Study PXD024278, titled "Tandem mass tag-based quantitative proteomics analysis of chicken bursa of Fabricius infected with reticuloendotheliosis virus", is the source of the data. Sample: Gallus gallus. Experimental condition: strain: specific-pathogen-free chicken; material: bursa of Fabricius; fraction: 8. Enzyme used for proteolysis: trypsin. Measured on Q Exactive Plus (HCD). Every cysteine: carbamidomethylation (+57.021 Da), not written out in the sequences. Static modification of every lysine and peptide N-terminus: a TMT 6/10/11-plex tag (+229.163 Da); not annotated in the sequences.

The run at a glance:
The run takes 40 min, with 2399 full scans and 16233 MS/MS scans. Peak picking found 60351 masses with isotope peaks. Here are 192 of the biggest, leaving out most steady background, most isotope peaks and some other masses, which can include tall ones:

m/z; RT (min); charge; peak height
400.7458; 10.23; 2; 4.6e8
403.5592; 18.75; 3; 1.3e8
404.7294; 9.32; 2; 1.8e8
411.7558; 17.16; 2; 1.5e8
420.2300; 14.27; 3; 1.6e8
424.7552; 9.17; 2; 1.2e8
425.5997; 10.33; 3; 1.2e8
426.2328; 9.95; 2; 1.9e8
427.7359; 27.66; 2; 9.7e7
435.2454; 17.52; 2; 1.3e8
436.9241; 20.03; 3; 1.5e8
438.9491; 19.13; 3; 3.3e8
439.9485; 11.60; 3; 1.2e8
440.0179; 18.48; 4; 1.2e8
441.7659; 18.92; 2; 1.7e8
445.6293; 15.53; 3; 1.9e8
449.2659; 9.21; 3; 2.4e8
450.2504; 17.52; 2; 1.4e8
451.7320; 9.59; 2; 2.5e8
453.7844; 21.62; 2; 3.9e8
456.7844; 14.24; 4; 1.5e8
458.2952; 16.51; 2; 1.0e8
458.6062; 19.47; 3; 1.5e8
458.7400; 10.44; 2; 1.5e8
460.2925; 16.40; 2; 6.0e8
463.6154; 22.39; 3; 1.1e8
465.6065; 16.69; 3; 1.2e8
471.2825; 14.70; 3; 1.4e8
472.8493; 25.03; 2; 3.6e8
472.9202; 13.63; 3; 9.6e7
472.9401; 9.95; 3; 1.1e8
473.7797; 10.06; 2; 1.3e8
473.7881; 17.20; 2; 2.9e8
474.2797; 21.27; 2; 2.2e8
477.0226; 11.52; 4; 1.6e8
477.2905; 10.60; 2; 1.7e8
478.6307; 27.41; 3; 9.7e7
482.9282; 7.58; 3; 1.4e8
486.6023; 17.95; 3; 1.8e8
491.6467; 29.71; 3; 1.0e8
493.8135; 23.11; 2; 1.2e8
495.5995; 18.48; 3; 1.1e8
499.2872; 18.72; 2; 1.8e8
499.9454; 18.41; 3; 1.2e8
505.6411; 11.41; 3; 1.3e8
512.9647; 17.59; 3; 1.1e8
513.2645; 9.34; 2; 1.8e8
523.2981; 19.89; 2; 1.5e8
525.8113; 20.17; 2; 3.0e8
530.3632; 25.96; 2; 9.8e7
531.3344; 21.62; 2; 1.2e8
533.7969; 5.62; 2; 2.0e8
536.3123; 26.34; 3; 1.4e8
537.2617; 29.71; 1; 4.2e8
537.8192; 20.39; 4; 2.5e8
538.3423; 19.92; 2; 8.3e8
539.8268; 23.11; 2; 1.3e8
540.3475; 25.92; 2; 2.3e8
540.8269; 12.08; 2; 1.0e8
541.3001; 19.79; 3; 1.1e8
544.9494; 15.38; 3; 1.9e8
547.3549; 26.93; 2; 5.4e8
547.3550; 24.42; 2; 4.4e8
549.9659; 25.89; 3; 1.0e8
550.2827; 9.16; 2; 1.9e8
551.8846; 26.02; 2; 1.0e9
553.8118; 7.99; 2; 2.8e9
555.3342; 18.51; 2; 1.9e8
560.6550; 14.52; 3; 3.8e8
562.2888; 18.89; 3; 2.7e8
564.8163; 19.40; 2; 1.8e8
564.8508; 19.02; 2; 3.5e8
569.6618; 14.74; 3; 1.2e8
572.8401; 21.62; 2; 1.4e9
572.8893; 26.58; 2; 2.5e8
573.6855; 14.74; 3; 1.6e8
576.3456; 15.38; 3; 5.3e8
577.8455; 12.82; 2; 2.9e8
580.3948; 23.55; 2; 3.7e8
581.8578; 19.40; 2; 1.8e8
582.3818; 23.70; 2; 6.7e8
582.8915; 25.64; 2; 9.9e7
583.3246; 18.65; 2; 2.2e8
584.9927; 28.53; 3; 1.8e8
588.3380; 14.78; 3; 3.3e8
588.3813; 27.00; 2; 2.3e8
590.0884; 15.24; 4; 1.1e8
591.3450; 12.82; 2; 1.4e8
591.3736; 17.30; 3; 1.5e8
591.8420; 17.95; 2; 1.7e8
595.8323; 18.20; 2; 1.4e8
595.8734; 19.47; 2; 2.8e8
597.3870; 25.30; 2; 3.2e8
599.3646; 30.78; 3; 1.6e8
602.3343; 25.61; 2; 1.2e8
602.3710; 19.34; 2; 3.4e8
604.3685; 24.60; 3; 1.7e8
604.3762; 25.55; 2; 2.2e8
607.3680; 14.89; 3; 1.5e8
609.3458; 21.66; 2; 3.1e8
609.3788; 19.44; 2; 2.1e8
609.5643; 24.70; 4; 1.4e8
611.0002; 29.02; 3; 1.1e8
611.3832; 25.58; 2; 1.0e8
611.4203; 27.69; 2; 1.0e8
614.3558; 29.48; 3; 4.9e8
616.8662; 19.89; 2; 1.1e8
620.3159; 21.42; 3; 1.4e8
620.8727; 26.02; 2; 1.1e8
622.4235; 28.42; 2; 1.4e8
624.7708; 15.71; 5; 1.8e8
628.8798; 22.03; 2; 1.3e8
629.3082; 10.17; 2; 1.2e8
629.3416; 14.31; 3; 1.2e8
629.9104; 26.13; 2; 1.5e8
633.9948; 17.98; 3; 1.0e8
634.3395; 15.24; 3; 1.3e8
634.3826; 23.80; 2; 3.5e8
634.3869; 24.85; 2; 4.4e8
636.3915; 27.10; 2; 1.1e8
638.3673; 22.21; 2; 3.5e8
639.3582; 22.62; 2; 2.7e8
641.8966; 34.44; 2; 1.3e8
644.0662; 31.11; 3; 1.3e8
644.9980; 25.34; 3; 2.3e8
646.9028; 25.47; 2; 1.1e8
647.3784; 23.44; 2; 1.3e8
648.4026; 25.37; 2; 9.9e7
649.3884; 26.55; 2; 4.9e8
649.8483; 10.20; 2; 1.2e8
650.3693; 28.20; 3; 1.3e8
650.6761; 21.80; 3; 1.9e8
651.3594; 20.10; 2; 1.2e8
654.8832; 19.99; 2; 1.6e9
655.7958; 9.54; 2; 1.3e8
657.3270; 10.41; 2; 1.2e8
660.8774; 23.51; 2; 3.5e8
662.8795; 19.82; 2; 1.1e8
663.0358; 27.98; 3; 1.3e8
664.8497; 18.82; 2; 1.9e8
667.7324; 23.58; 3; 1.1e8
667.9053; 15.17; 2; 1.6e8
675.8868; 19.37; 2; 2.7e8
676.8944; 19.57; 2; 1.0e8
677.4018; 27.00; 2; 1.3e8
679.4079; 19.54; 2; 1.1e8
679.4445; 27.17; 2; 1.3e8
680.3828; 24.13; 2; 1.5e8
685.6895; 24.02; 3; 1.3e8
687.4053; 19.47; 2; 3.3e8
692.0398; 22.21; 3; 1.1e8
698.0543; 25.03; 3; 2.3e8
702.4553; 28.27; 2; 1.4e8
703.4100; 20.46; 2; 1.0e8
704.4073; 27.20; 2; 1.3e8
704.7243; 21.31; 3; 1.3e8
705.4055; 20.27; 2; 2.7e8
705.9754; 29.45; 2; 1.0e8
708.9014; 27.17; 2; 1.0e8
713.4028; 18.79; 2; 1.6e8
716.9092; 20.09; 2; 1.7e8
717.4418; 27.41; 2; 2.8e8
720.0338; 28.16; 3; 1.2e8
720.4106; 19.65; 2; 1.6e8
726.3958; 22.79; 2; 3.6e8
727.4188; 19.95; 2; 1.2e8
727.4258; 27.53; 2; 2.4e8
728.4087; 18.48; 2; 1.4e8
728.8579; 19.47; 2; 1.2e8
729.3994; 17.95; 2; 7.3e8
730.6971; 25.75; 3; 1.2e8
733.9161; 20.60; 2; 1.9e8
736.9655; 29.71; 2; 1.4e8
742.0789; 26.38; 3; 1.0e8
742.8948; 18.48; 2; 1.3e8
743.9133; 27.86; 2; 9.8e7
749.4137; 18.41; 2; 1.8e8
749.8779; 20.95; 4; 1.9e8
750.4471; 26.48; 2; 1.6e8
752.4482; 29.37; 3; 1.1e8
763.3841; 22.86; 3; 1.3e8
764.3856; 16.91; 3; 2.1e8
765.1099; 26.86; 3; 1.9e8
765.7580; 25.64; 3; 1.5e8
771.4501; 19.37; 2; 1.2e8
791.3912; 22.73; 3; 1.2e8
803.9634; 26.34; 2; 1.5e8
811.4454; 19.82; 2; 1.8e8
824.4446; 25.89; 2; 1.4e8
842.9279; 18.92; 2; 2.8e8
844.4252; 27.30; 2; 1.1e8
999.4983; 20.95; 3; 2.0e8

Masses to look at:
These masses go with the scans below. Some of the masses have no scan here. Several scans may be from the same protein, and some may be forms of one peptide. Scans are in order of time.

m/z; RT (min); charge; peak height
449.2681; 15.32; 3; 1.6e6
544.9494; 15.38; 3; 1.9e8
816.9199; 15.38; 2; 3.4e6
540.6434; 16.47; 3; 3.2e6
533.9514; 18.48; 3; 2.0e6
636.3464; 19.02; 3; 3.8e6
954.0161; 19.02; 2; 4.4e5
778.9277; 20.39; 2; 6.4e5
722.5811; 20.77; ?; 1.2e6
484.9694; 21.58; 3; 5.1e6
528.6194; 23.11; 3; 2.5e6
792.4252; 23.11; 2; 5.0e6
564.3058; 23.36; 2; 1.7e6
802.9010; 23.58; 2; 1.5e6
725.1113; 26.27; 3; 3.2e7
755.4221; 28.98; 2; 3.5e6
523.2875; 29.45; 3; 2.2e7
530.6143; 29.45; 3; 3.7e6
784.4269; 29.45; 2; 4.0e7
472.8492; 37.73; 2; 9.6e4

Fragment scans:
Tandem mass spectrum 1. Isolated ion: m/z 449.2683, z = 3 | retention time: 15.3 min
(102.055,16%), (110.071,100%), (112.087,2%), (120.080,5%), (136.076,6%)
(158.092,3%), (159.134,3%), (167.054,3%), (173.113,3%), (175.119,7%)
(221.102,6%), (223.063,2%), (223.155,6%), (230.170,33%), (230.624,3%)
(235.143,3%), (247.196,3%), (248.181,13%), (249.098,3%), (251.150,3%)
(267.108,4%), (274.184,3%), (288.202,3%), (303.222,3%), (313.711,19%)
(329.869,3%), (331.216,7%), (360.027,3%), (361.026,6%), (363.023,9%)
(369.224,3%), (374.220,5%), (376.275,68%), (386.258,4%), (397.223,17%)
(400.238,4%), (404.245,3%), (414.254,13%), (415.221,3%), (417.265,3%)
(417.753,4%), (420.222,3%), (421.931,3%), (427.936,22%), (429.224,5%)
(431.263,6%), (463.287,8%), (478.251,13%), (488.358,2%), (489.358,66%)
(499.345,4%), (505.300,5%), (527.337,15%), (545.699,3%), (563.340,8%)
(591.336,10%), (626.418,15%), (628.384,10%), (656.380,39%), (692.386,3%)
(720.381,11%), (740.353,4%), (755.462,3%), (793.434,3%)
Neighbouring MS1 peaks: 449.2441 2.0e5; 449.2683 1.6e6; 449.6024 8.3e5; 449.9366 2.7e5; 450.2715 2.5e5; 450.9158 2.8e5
Identified fragments: 376.275 (y1), 489.358 (y2), 626.418 (y3), 313.711 (y3²⁺), 755.462 (y4), 331.216 (b1), 478.251 (b2), 591.336 (b3), 720.381 (b4), 429.224 (b5²⁺), 369.224 (y4-H2O²⁺), 414.254 (b2-CH4SO), 527.337 (b3-CH4SO), 656.380 (b4-CH4SO), 793.434 (b5-CH4SO), 420.222 (b5-H2O²⁺), 303.222 (a1), 563.340 (a3), 692.386 (a4), 427.936 (prec-CH4SO³⁺), 223.155 (int(HL-CO)), 249.098 (int(EH-H2O)), 251.150 (int(HL)), 267.108 (int(EH)), 102.055 (imm E), 110.071 (imm H), 230.170 (tag ion)
Match: TM(ox)LEHLK (almost certain, 99%)
Protein: Zinc finger protein 687 (ZNF687, A0A8V1ALB3)

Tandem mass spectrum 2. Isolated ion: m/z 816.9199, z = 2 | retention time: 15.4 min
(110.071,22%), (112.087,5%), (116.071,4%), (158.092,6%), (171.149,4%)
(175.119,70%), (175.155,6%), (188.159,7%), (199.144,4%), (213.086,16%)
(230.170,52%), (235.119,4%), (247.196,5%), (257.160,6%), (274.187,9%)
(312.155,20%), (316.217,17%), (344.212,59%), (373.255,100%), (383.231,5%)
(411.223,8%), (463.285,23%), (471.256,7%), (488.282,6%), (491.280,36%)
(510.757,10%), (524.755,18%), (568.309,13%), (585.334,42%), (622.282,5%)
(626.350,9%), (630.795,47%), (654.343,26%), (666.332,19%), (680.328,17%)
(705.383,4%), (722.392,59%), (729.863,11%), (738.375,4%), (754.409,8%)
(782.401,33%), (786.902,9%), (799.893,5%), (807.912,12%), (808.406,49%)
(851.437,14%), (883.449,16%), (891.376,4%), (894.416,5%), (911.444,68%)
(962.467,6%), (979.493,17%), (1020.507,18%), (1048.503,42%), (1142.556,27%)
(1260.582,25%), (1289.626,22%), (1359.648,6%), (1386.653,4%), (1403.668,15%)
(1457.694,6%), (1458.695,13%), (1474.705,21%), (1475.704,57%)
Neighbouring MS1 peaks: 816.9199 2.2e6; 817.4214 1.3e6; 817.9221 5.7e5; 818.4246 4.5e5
Identified fragments: 175.119 (y1), 274.187 (y2), 373.255 (y3), 488.282 (y4), 585.334 (y5), 722.392 (y6), 851.437 (y7), 979.493 (y8), 1142.556 (y9), 1289.626 (y10), 344.212 (b1), 491.280 (b2), 654.343 (b3), 782.401 (b4), 911.444 (b5), 1048.503 (b6), 524.755 (b6²⁺), 1260.582 (b8), 630.795 (b8²⁺), 1359.648 (b9), 680.328 (b9²⁺), 729.863 (b10²⁺), 158.092 (y1-NH3), 257.160 (y2-NH3), 471.256 (y4-NH3), 568.309 (y5-NH3), 962.467 (y8-NH3), 894.416 (b5-NH3), 622.282 (b8-NH3²⁺), 316.217 (a1), 463.285 (a2), 626.350 (a3), 754.409 (a4), 883.449 (a5), 1020.507 (a6), 807.912 (prec-H2O²⁺), 808.406 (prec-NH3²⁺), 171.149 (int(VV-CO)), 199.144 (int(VV)), 213.086 (int(PD)), 235.119 (int(HP)), 312.155 (int(PDV)), 411.223 (int(PDVV)), 110.071 (imm H), 112.087 (imm R-NH3), 230.170 (tag ion)
Match: NFYQEHPDVVR (almost certain, 99%)
Protein: Probable ATP-dependent RNA helicase DDX5 (DDX5, A0A3S5ZPN3)

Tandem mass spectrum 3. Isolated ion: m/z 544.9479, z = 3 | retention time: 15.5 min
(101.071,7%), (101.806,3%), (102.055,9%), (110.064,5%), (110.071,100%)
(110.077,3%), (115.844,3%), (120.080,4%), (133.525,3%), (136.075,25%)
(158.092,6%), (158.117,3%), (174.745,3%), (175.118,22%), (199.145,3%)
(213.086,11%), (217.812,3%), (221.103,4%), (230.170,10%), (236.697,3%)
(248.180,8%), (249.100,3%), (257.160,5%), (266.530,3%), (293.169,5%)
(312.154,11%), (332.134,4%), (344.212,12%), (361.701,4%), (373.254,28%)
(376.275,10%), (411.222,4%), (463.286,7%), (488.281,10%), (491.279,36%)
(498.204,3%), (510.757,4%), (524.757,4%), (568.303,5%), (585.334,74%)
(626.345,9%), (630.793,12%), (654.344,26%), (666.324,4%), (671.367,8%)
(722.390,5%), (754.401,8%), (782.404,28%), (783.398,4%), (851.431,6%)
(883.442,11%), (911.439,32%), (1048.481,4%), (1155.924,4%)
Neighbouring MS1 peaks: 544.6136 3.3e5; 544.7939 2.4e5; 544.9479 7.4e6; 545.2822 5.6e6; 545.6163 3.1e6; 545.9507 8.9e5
Same neutral mass as scan 2, at another charge and at about the same time. Shared peaks include that scan's b6²⁺, b8²⁺, y1, y3, y4, y5, y6 and y7.
Identified fragments: 175.118 (y1), 373.254 (y3), 488.281 (y4), 585.334 (y5), 293.169 (y5²⁺), 722.390 (y6), 361.701 (y6²⁺), 851.431 (y7), 344.212 (b1), 491.279 (b2), 654.344 (b3), 782.404 (b4), 911.439 (b5), 524.757 (b6²⁺), 630.793 (b8²⁺), 158.092 (y1-NH3), 257.160 (y2-NH3), 568.303 (y5-NH3), 463.286 (a2), 626.345 (a3), 754.401 (a4), 883.442 (a5), 199.145 (int(VV)), 213.086 (int(PD)), 312.154 (int(PDV)), 411.222 (int(PDVV)), 101.071 (imm Q), 102.055 (imm E), 110.071 (imm H), 120.080 (imm F), 136.075 (imm Y), 230.170 (tag ion)
Match: NFYQEHPDVVR (almost certain, 99%)
Protein: Probable ATP-dependent RNA helicase DDX5 (DDX5, A0A3S5ZPN3)

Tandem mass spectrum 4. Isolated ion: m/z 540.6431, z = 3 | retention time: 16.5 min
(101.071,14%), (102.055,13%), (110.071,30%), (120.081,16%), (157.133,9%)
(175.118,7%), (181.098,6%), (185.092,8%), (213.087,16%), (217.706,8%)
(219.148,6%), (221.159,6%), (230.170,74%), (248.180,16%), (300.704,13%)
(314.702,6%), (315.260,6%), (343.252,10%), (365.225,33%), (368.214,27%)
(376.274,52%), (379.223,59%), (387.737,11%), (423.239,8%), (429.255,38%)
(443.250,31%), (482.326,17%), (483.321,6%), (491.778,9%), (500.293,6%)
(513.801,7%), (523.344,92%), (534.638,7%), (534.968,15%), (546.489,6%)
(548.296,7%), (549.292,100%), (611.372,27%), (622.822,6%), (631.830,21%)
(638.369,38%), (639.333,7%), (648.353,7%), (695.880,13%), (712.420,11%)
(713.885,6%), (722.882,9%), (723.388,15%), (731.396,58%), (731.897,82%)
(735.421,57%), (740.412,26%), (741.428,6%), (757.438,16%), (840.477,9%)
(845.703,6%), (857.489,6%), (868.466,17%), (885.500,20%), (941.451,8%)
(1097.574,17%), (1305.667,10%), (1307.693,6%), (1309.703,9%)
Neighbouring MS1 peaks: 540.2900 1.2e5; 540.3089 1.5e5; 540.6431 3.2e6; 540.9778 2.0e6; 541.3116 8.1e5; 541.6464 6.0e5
Identified fragments: 376.274 (y1), 523.344 (y2), 638.369 (y3), 735.421 (y4), 368.214 (y4²⁺), 639.333 (y8²⁺), 343.252 (b1), 314.702 (b3²⁺), 757.438 (b4), 379.223 (b4²⁺), 885.500 (b5), 443.250 (b5²⁺), 491.778 (b6²⁺), 1097.574 (b7), 549.292 (b7²⁺), 622.822 (b8²⁺), 423.239 (y5-H2O²⁺), 482.326 (b2-NH3), 611.372 (b3-NH3), 740.412 (b4-NH3), 868.466 (b5-NH3), 315.260 (a1), 534.638 (prec-H2O³⁺), 534.968 (prec-NH3³⁺), 185.092 (int(PD-CO)), 213.087 (int(PD)), 101.071 (imm Q), 102.055 (imm E), 120.081 (imm F), 230.170 (tag ion)
Match: LREEQPDFK (almost certain, 99%)
Protein: Fatty acyl-CoA reductase 1 (FAR1, Q5ZM72)

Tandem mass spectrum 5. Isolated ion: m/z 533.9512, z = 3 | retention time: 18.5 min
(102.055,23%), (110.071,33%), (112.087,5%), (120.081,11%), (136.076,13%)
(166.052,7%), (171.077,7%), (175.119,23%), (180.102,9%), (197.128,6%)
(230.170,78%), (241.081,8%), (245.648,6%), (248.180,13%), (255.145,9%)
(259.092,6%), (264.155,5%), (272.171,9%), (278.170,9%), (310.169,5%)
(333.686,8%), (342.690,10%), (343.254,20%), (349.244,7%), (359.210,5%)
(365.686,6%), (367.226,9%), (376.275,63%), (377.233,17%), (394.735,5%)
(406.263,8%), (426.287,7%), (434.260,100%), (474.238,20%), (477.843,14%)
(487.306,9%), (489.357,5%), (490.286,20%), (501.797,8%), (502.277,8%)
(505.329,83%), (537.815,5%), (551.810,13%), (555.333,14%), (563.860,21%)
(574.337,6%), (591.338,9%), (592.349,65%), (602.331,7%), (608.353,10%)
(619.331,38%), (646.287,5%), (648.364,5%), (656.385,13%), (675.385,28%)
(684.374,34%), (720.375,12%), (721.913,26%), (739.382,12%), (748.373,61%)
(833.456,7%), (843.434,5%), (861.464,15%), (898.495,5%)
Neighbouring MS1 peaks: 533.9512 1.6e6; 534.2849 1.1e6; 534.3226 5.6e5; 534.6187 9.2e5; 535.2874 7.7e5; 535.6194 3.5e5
Identified fragments: 376.275 (y1), 592.349 (y3), 739.382 (y4), 343.254 (b1), 490.286 (b2), 619.331 (b3), 748.373 (b4), 861.464 (b5), 487.306 (y2-H2O), 574.337 (y3-H2O), 675.385 (y4-CH4SO), 426.287 (b2-CH4SO), 555.333 (b3-CH4SO), 684.374 (b4-CH4SO), 591.338 (a3), 720.375 (a4), 833.456 (a5), 102.055 (imm E), 230.170 (tag ion)
Match: LM(ox)EEIM(ox)SEK (almost certain, 99%)
Protein: Probable ATP-dependent RNA helicase DDX5 (DDX5, A0A3S5ZPN3)

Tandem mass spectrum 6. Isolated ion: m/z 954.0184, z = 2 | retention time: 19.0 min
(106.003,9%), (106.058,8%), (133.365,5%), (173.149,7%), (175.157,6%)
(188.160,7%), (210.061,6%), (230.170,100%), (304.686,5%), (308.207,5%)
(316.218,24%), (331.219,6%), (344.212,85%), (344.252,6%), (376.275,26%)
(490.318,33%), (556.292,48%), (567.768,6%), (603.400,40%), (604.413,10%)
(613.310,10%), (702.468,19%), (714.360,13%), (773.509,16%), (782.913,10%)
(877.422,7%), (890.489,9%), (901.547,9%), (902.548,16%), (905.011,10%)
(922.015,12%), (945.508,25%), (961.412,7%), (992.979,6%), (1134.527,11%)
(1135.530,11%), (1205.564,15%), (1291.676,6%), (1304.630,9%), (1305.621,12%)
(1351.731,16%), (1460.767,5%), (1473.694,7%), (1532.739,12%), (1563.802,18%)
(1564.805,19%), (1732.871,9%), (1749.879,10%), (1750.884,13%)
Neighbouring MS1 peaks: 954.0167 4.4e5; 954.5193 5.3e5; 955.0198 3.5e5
Identified fragments: 376.275 (y1), 490.318 (y2), 603.400 (y3), 702.468 (y4), 773.509 (y5), 902.548 (y6), 1351.731 (y10), 1563.802 (y12), 344.212 (b1), 556.292 (b3), 613.310 (b4), 714.360 (b5), 877.422 (b6), 1134.527 (b8), 1205.564 (b9), 1304.630 (b10), 316.218 (a1), 945.508 (prec-NH3²⁺), 230.170 (tag ion), 1135.530 (b8 13C), 1564.805 (y12 13C)
Match: NPDGTYQEAVINK (almost certain, 99%)
Protein: AT-rich interactive domain-containing protein 4B (ARID4B, A0A8V0Y400)

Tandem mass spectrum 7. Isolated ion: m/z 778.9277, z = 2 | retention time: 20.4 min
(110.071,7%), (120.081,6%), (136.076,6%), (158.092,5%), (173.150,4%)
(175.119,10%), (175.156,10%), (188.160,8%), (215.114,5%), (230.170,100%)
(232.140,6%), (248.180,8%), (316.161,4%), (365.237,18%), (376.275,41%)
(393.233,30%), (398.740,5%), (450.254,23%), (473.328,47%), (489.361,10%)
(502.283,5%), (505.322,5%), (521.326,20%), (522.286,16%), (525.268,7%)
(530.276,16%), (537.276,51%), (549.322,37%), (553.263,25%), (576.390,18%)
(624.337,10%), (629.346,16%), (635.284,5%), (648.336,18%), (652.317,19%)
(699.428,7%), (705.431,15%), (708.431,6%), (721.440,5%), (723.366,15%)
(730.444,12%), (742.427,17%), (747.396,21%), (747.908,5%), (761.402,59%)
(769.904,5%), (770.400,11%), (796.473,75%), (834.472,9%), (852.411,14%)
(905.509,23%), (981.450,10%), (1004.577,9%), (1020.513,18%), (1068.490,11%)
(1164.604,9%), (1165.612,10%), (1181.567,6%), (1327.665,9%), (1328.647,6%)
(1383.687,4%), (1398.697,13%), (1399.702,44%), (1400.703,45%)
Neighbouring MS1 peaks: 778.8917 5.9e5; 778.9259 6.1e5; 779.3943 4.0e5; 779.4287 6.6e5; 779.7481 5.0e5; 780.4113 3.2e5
Identified fragments: 376.275 (y1), 489.361 (y2), 576.390 (y3), 705.431 (y4), 834.472 (y5), 905.509 (y6), 1004.577 (y7), 1164.604 (y8), 393.233 (b1), 553.263 (b2), 723.366 (b4), 852.411 (b5), 981.450 (b6), 1068.490 (b7), 1181.567 (b8), 365.237 (a1), 525.268 (a2), 624.337 (a3), 770.400 (prec-NH3²⁺), 136.076 (imm Y), 230.170 (tag ion), 1165.612 (y8 13C)
Match: YCVAEESLK (highly likely, 90%)
Protein: AT-rich interactive domain-containing protein 4B (ARID4B, A0A8V0Y400)

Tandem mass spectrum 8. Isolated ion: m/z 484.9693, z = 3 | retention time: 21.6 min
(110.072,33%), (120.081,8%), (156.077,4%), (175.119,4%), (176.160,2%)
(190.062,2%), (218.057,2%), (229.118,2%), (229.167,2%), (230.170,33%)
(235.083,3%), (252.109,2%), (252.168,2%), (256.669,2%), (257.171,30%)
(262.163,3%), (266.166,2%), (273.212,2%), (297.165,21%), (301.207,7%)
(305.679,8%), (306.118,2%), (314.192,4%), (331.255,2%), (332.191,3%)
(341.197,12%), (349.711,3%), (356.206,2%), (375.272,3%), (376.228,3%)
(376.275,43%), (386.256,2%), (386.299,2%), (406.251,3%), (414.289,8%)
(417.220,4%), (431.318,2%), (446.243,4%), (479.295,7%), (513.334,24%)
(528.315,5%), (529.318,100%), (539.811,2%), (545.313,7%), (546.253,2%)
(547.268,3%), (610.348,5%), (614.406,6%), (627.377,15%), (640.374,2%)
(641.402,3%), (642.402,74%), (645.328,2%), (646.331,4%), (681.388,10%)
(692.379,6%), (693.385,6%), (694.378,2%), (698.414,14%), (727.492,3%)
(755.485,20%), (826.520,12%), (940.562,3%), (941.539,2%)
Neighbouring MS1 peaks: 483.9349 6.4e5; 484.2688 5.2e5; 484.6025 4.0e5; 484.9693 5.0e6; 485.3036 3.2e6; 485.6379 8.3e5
Identified fragments: 376.275 (y1), 513.334 (y2), 257.171 (y2²⁺), 627.377 (y3), 314.192 (y3²⁺), 698.414 (y4), 349.711 (y4²⁺), 406.251 (y5²⁺), 301.207 (b1), 414.289 (b2), 529.318 (b3), 642.402 (b4), 755.485 (b5), 826.520 (b6), 940.562 (b7), 610.348 (y3-NH3), 305.679 (y3-NH3²⁺), 681.388 (y4-NH3), 341.197 (y4-NH3²⁺), 273.212 (a1), 386.299 (a2), 614.406 (a4), 727.492 (a5), 479.295 (prec-NH3³⁺), 229.118 (int(ID)), 252.109 (int(NH)), 110.072 (imm H), 230.170 (tag ion)
Match: AIDLIANHK (almost certain, 99%)
Protein: Arylsulfatase B (ARSB, A0A8V0YLN5)
Apparently also in the isolation window: ESVFIVEGGQR/3 at m/z 483.93, with 175.119 (y1), 417.220 (y4), 446.243 (b2), 545.313 (b3), 645.328 (y6), 692.379 (b4)

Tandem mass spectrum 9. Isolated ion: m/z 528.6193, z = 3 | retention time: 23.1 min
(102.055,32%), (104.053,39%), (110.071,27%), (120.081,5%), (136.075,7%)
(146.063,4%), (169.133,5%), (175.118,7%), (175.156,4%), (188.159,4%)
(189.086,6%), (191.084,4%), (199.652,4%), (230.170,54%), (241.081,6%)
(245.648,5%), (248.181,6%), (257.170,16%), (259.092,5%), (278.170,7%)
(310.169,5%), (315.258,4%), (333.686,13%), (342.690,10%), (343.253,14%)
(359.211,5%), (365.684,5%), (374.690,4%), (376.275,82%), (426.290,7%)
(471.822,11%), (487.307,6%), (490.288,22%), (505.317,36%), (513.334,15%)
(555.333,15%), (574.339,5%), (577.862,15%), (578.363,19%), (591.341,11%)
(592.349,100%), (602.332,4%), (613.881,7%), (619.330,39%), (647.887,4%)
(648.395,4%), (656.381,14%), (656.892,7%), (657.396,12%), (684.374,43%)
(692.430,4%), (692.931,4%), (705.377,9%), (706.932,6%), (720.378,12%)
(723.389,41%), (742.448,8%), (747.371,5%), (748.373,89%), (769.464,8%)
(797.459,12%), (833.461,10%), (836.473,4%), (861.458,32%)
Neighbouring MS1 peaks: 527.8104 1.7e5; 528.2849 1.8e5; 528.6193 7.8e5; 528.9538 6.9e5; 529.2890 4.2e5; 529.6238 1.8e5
Compared with scan 5, the neutral mass is about 16.00 Da lighter. Recurring here: that scan's b1, b2, b3, b4, b5, y1 and y3. Shifted by that mass: that scan's y4 to 723.389.
Identified fragments: 376.275 (y1), 505.317 (y2), 592.349 (y3), 723.389 (y4), 836.473 (y5), 343.253 (b1), 490.288 (b2), 619.330 (b3), 748.373 (b4), 861.458 (b5), 487.307 (y2-H2O), 574.339 (y3-H2O), 705.377 (y4-H2O), 426.290 (b2-CH4SO), 555.333 (b3-CH4SO), 684.374 (b4-CH4SO), 797.459 (b5-CH4SO), 315.258 (a1), 591.341 (a3), 720.378 (a4), 833.461 (a5), 241.081 (int(EE-H2O)), 259.092 (int(EE)), 102.055 (imm E), 104.053 (imm M), 230.170 (tag ion)
Match: LM(ox)EEIMSEK (almost certain, 99%)
Protein: Probable ATP-dependent RNA helicase DDX5 (DDX5, A0A3S5ZPN3)

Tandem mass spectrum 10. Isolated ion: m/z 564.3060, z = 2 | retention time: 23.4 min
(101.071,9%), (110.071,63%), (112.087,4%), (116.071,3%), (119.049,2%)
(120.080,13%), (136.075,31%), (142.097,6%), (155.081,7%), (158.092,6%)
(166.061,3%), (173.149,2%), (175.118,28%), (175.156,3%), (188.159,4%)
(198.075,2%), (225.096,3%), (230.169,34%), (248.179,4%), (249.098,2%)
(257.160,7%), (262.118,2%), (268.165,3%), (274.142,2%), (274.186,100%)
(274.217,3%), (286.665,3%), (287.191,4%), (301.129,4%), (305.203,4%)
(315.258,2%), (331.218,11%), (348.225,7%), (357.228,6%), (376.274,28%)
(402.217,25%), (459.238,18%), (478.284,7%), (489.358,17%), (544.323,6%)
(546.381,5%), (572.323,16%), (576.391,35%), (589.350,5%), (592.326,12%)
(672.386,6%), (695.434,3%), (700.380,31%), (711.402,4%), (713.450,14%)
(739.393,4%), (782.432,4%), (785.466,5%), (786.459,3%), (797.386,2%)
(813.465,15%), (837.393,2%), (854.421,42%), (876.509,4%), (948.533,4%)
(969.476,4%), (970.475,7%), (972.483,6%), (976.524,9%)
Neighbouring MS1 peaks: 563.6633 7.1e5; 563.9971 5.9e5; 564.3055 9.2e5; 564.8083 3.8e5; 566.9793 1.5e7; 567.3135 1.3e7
Identified fragments: 175.118 (y1), 274.186 (y2), 797.386 (y6), 331.218 (b1), 478.284 (b2), 592.326 (b3), 739.393 (b4), 854.421 (b5), 158.092 (y1-NH3), 257.160 (y2-NH3), 837.393 (b5-NH3), 711.402 (a4), 112.087 (imm R-NH3), 120.080 (imm F), 230.169 (tag ion)
Match: TFNFDVR (highly likely, 85%)
Protein: Fatty acyl-CoA reductase 1 (FAR1, Q5ZM72)

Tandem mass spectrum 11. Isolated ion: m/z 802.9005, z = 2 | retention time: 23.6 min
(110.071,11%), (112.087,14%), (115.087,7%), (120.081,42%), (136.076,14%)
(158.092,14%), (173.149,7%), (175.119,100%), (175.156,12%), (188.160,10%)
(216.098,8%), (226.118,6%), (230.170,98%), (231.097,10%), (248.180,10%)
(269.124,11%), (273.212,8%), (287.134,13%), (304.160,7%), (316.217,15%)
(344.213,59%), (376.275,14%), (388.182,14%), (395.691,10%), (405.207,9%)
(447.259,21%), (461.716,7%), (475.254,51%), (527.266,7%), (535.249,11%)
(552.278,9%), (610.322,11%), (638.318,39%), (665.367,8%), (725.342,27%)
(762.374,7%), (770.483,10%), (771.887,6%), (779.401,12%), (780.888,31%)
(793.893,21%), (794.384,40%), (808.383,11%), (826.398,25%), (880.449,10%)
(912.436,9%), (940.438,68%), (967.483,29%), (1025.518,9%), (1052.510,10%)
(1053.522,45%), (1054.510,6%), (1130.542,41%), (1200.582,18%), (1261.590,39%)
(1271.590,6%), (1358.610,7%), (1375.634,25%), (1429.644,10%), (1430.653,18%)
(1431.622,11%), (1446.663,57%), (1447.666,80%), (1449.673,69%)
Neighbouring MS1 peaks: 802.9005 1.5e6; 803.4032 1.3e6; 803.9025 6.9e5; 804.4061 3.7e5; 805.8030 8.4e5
Identified fragments: 175.119 (y1), 304.160 (y2), 405.207 (y3), 552.278 (y4), 665.367 (y5), 779.401 (y6), 880.449 (y7), 967.483 (y8), 1130.542 (y9), 1261.590 (y10), 344.213 (b1), 475.254 (b2), 638.318 (b3), 725.342 (b4), 826.398 (b5), 940.438 (b6), 1053.522 (b7), 1200.582 (b8), 158.092 (y1-NH3), 287.134 (y2-NH3), 388.182 (y3-NH3), 535.249 (y4-NH3), 762.374 (y6-NH3), 808.383 (b5-H2O), 316.217 (a1), 447.259 (a2), 610.322 (a3), 793.893 (prec-H2O²⁺), 794.384 (prec-NH3²⁺), 216.098 (int(TN)), 231.097 (int(TE)), 112.087 (imm R-NH3), 120.081 (imm F), 136.076 (imm Y), 230.170 (tag ion)
Match: NMYSTNLFTER (almost certain, 99%)
Protein: Arylsulfatase B (ARSB, A0A8V0YLN5)

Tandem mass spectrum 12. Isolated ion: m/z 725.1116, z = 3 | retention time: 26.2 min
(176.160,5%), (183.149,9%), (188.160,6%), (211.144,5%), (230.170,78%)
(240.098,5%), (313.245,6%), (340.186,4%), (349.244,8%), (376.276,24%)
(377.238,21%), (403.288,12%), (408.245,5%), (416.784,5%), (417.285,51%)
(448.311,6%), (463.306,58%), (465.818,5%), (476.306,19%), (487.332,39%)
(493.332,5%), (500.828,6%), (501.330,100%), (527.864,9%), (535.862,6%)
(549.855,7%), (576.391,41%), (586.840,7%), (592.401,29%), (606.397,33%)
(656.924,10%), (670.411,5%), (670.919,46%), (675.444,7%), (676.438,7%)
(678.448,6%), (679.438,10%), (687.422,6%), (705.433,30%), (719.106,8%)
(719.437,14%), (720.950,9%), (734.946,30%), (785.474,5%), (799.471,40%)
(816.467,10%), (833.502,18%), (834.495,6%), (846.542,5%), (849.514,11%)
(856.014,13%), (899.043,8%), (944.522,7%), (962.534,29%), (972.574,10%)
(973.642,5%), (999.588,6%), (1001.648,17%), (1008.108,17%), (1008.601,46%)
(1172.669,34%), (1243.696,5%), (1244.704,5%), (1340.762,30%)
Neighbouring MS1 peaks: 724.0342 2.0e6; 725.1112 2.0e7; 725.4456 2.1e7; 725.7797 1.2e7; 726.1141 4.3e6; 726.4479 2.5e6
Identified fragments: 376.276 (y1), 463.306 (y2), 576.391 (y3), 705.433 (y4), 962.534 (y6), 1172.669 (y8), 586.840 (y8²⁺), 1243.696 (y9), 1340.762 (y10), 849.514 (y11²⁺), 899.043 (y12²⁺), 377.238 (b1), 476.306 (b2), 417.285 (b3²⁺), 1001.648 (b5), 501.330 (b5²⁺), 549.855 (b6²⁺), 606.397 (b7²⁺), 670.919 (b8²⁺), 734.946 (b9²⁺), 799.471 (b10²⁺), 856.014 (b11²⁺), 687.422 (y4-H2O), 816.467 (y5-NH3), 408.245 (y5-H2O²⁺), 944.522 (y6-H2O), 349.244 (a1), 448.311 (a2), 719.106 (prec-H2O³⁺), 719.437 (prec-NH3³⁺), 183.149 (int(PI-CO)), 211.144 (int(PI)), 340.186 (int(PIE)), 230.170 (tag ion), 1244.704 (y9 13C)
Match: FVKPAPIEQELSK (almost certain, 99%)
Protein: Serine--tRNA ligase, cytoplasmic (RCJMB04_2o24, Q5ZM75)

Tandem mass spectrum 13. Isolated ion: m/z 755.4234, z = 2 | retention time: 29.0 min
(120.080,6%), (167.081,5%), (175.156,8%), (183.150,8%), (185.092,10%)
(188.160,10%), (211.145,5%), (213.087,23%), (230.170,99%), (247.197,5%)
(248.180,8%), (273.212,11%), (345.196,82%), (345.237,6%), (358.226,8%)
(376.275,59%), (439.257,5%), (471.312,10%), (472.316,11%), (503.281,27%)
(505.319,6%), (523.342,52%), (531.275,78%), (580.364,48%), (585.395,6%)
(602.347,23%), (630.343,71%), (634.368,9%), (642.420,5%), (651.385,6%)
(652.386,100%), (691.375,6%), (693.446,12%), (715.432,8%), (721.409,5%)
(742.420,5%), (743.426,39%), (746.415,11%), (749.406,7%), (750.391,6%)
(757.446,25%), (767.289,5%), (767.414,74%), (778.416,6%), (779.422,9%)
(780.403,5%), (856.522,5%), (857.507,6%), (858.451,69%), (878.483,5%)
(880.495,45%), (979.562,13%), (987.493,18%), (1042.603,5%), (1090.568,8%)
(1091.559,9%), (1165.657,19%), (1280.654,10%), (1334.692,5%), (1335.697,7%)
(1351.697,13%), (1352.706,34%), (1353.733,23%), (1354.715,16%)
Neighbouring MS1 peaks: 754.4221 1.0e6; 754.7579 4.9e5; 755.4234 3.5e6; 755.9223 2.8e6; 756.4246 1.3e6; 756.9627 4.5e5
Identified fragments: 376.275 (y1), 523.342 (y2), 652.386 (y3), 767.414 (y4), 880.495 (y5), 979.562 (y6), 345.196 (b1), 531.275 (b2), 630.343 (b3), 743.426 (b4), 858.451 (b5), 987.493 (b6), 634.368 (y3-H2O), 749.406 (y4-H2O), 750.391 (y4-NH3), 503.281 (a2), 602.347 (a3), 715.432 (a4), 746.415 (prec-H2O²⁺), 120.080 (imm F), 230.170 (tag ion)
Match: DWVLN(deam)EFK (almost certain, 99%)
Protein: Probable ATP-dependent RNA helicase DDX5 (DDX5, A0A3S5ZPN3)

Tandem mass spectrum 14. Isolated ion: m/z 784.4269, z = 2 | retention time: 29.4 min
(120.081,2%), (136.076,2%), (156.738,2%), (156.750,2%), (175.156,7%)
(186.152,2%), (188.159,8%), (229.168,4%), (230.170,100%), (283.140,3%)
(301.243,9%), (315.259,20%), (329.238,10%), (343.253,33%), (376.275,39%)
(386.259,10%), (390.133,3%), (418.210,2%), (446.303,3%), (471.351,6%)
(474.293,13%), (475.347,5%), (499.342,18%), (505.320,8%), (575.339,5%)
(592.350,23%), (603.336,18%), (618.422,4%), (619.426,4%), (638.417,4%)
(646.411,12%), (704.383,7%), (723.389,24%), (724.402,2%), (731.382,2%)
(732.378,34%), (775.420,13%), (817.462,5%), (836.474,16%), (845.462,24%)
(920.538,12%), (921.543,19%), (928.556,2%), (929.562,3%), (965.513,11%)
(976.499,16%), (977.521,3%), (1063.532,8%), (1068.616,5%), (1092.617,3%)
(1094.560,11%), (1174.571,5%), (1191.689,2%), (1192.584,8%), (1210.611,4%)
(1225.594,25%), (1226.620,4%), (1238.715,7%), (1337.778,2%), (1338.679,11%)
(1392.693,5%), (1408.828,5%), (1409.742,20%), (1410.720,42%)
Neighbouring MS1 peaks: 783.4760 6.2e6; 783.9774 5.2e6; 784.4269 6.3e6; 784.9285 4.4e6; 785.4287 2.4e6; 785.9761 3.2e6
Against scan 9, the neutral mass is about 16.00 Da lighter. The peaks in common include that scan's b1, y1, y2, y3, y4 and y5. Shifted by that mass: that scan's b2 to 474.293, b3 to 603.336, b4 to 732.378, b5 to 845.462.
Identified fragments: 376.275 (y1), 505.320 (y2), 592.350 (y3), 723.389 (y4), 836.474 (y5), 965.513 (y6), 1094.560 (y7), 1225.594 (y8), 343.253 (b1), 474.293 (b2), 603.336 (b3), 732.378 (b4), 845.462 (b5), 976.499 (b6), 1063.532 (b7), 1192.584 (b8), 1174.571 (b8-H2O), 315.259 (a1), 446.303 (a2), 575.339 (a3), 704.383 (a4), 817.462 (a5), 775.420 (prec-H2O²⁺), 390.133 (int(MEE)), 230.170 (tag ion)
Match: LMEEIMSEK (almost certain, 99%)
Protein: Probable ATP-dependent RNA helicase DDX5 (DDX5, A0A3S5ZPN3)

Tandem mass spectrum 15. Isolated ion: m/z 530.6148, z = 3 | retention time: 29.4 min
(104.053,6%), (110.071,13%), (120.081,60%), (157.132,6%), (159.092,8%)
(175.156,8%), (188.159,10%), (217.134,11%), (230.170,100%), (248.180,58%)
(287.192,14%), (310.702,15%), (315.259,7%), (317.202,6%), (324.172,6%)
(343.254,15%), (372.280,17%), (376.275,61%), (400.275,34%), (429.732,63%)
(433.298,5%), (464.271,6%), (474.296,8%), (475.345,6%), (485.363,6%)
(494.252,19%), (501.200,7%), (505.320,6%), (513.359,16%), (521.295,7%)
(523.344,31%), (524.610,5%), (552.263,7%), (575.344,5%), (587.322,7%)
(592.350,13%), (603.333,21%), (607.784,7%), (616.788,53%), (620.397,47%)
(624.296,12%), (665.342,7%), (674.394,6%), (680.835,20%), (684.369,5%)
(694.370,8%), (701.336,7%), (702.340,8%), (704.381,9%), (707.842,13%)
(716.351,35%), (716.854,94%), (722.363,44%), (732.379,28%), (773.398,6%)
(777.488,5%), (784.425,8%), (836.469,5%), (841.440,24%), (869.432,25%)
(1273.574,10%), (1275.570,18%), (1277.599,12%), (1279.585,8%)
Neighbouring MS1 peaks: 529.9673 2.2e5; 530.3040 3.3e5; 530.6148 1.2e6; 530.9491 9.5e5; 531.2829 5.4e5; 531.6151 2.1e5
Identified fragments: -
Match: not identified

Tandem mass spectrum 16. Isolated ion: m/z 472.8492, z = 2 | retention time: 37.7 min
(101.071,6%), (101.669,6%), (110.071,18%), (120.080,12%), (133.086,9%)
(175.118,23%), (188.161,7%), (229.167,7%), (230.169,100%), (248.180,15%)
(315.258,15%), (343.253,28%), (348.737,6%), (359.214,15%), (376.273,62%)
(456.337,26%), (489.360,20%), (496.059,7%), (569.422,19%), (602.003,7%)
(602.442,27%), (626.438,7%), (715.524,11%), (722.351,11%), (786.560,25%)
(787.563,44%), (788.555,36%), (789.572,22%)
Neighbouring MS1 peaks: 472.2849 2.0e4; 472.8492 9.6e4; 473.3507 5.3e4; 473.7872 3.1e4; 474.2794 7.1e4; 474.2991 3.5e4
Identified fragments: -
Match: no peptide assigned

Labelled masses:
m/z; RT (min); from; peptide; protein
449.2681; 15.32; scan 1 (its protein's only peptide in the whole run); TM(ox)LEHLK; ZNF687 (rests on one peptide)
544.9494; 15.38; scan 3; NFYQEHPDVVR; DDX5
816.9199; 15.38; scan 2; NFYQEHPDVVR; DDX5
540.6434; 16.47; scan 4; LREEQPDFK; FAR1
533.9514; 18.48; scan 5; LM(ox)EEIM(ox)SEK; DDX5
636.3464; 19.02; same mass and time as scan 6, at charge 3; NPDGTYQEAVINK; ARID4B
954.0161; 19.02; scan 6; NPDGTYQEAVINK; ARID4B
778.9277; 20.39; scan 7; YCVAEESLK; ARID4B
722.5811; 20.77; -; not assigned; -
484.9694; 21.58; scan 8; AIDLIANHK; ARSB
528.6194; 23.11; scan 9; LM(ox)EEIMSEK; DDX5
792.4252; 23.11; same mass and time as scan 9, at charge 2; LM(ox)EEIMSEK; DDX5
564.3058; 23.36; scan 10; TFNFDVR; FAR1
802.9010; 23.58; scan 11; NMYSTNLFTER; ARSB
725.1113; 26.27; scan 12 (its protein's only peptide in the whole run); FVKPAPIEQELSK; Serine--tRNA ligase, cytoplasmic (Q5ZM75) (rests on one peptide)
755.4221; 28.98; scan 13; DWVLN(deam)EFK; DDX5
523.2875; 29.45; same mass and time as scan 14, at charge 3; LMEEIMSEK; DDX5
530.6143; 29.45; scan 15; not assigned; -
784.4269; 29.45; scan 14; LMEEIMSEK; DDX5
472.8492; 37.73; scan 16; not assigned; -

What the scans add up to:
- Scans 2, 3, 5, 9, 13 and 14: 3 peptides of Probable ATP-dependent RNA helicase DDX5 (DDX5, A0A3S5ZPN3). These scans cover residues 53-63, 328-336 and 377-384 of its 603 residues.
- Scans 4 and 10: 2 peptides of Fatty acyl-CoA reductase 1 (FAR1, Q5ZM72). These scans cover residues 68-76 and 420-426 of its 515 residues.
- Scans 6 and 7: 2 peptides of AT-rich interactive domain-containing protein 4B (ARID4B, A0A8V0Y400). These scans cover residues 70-82 and 825-833 of its 1311 residues.
- Scans 8 and 11: 2 peptides of Arylsulfatase B (ARSB, A0A8V0YLN5). These scans cover residues 187-206 of its 514 residues.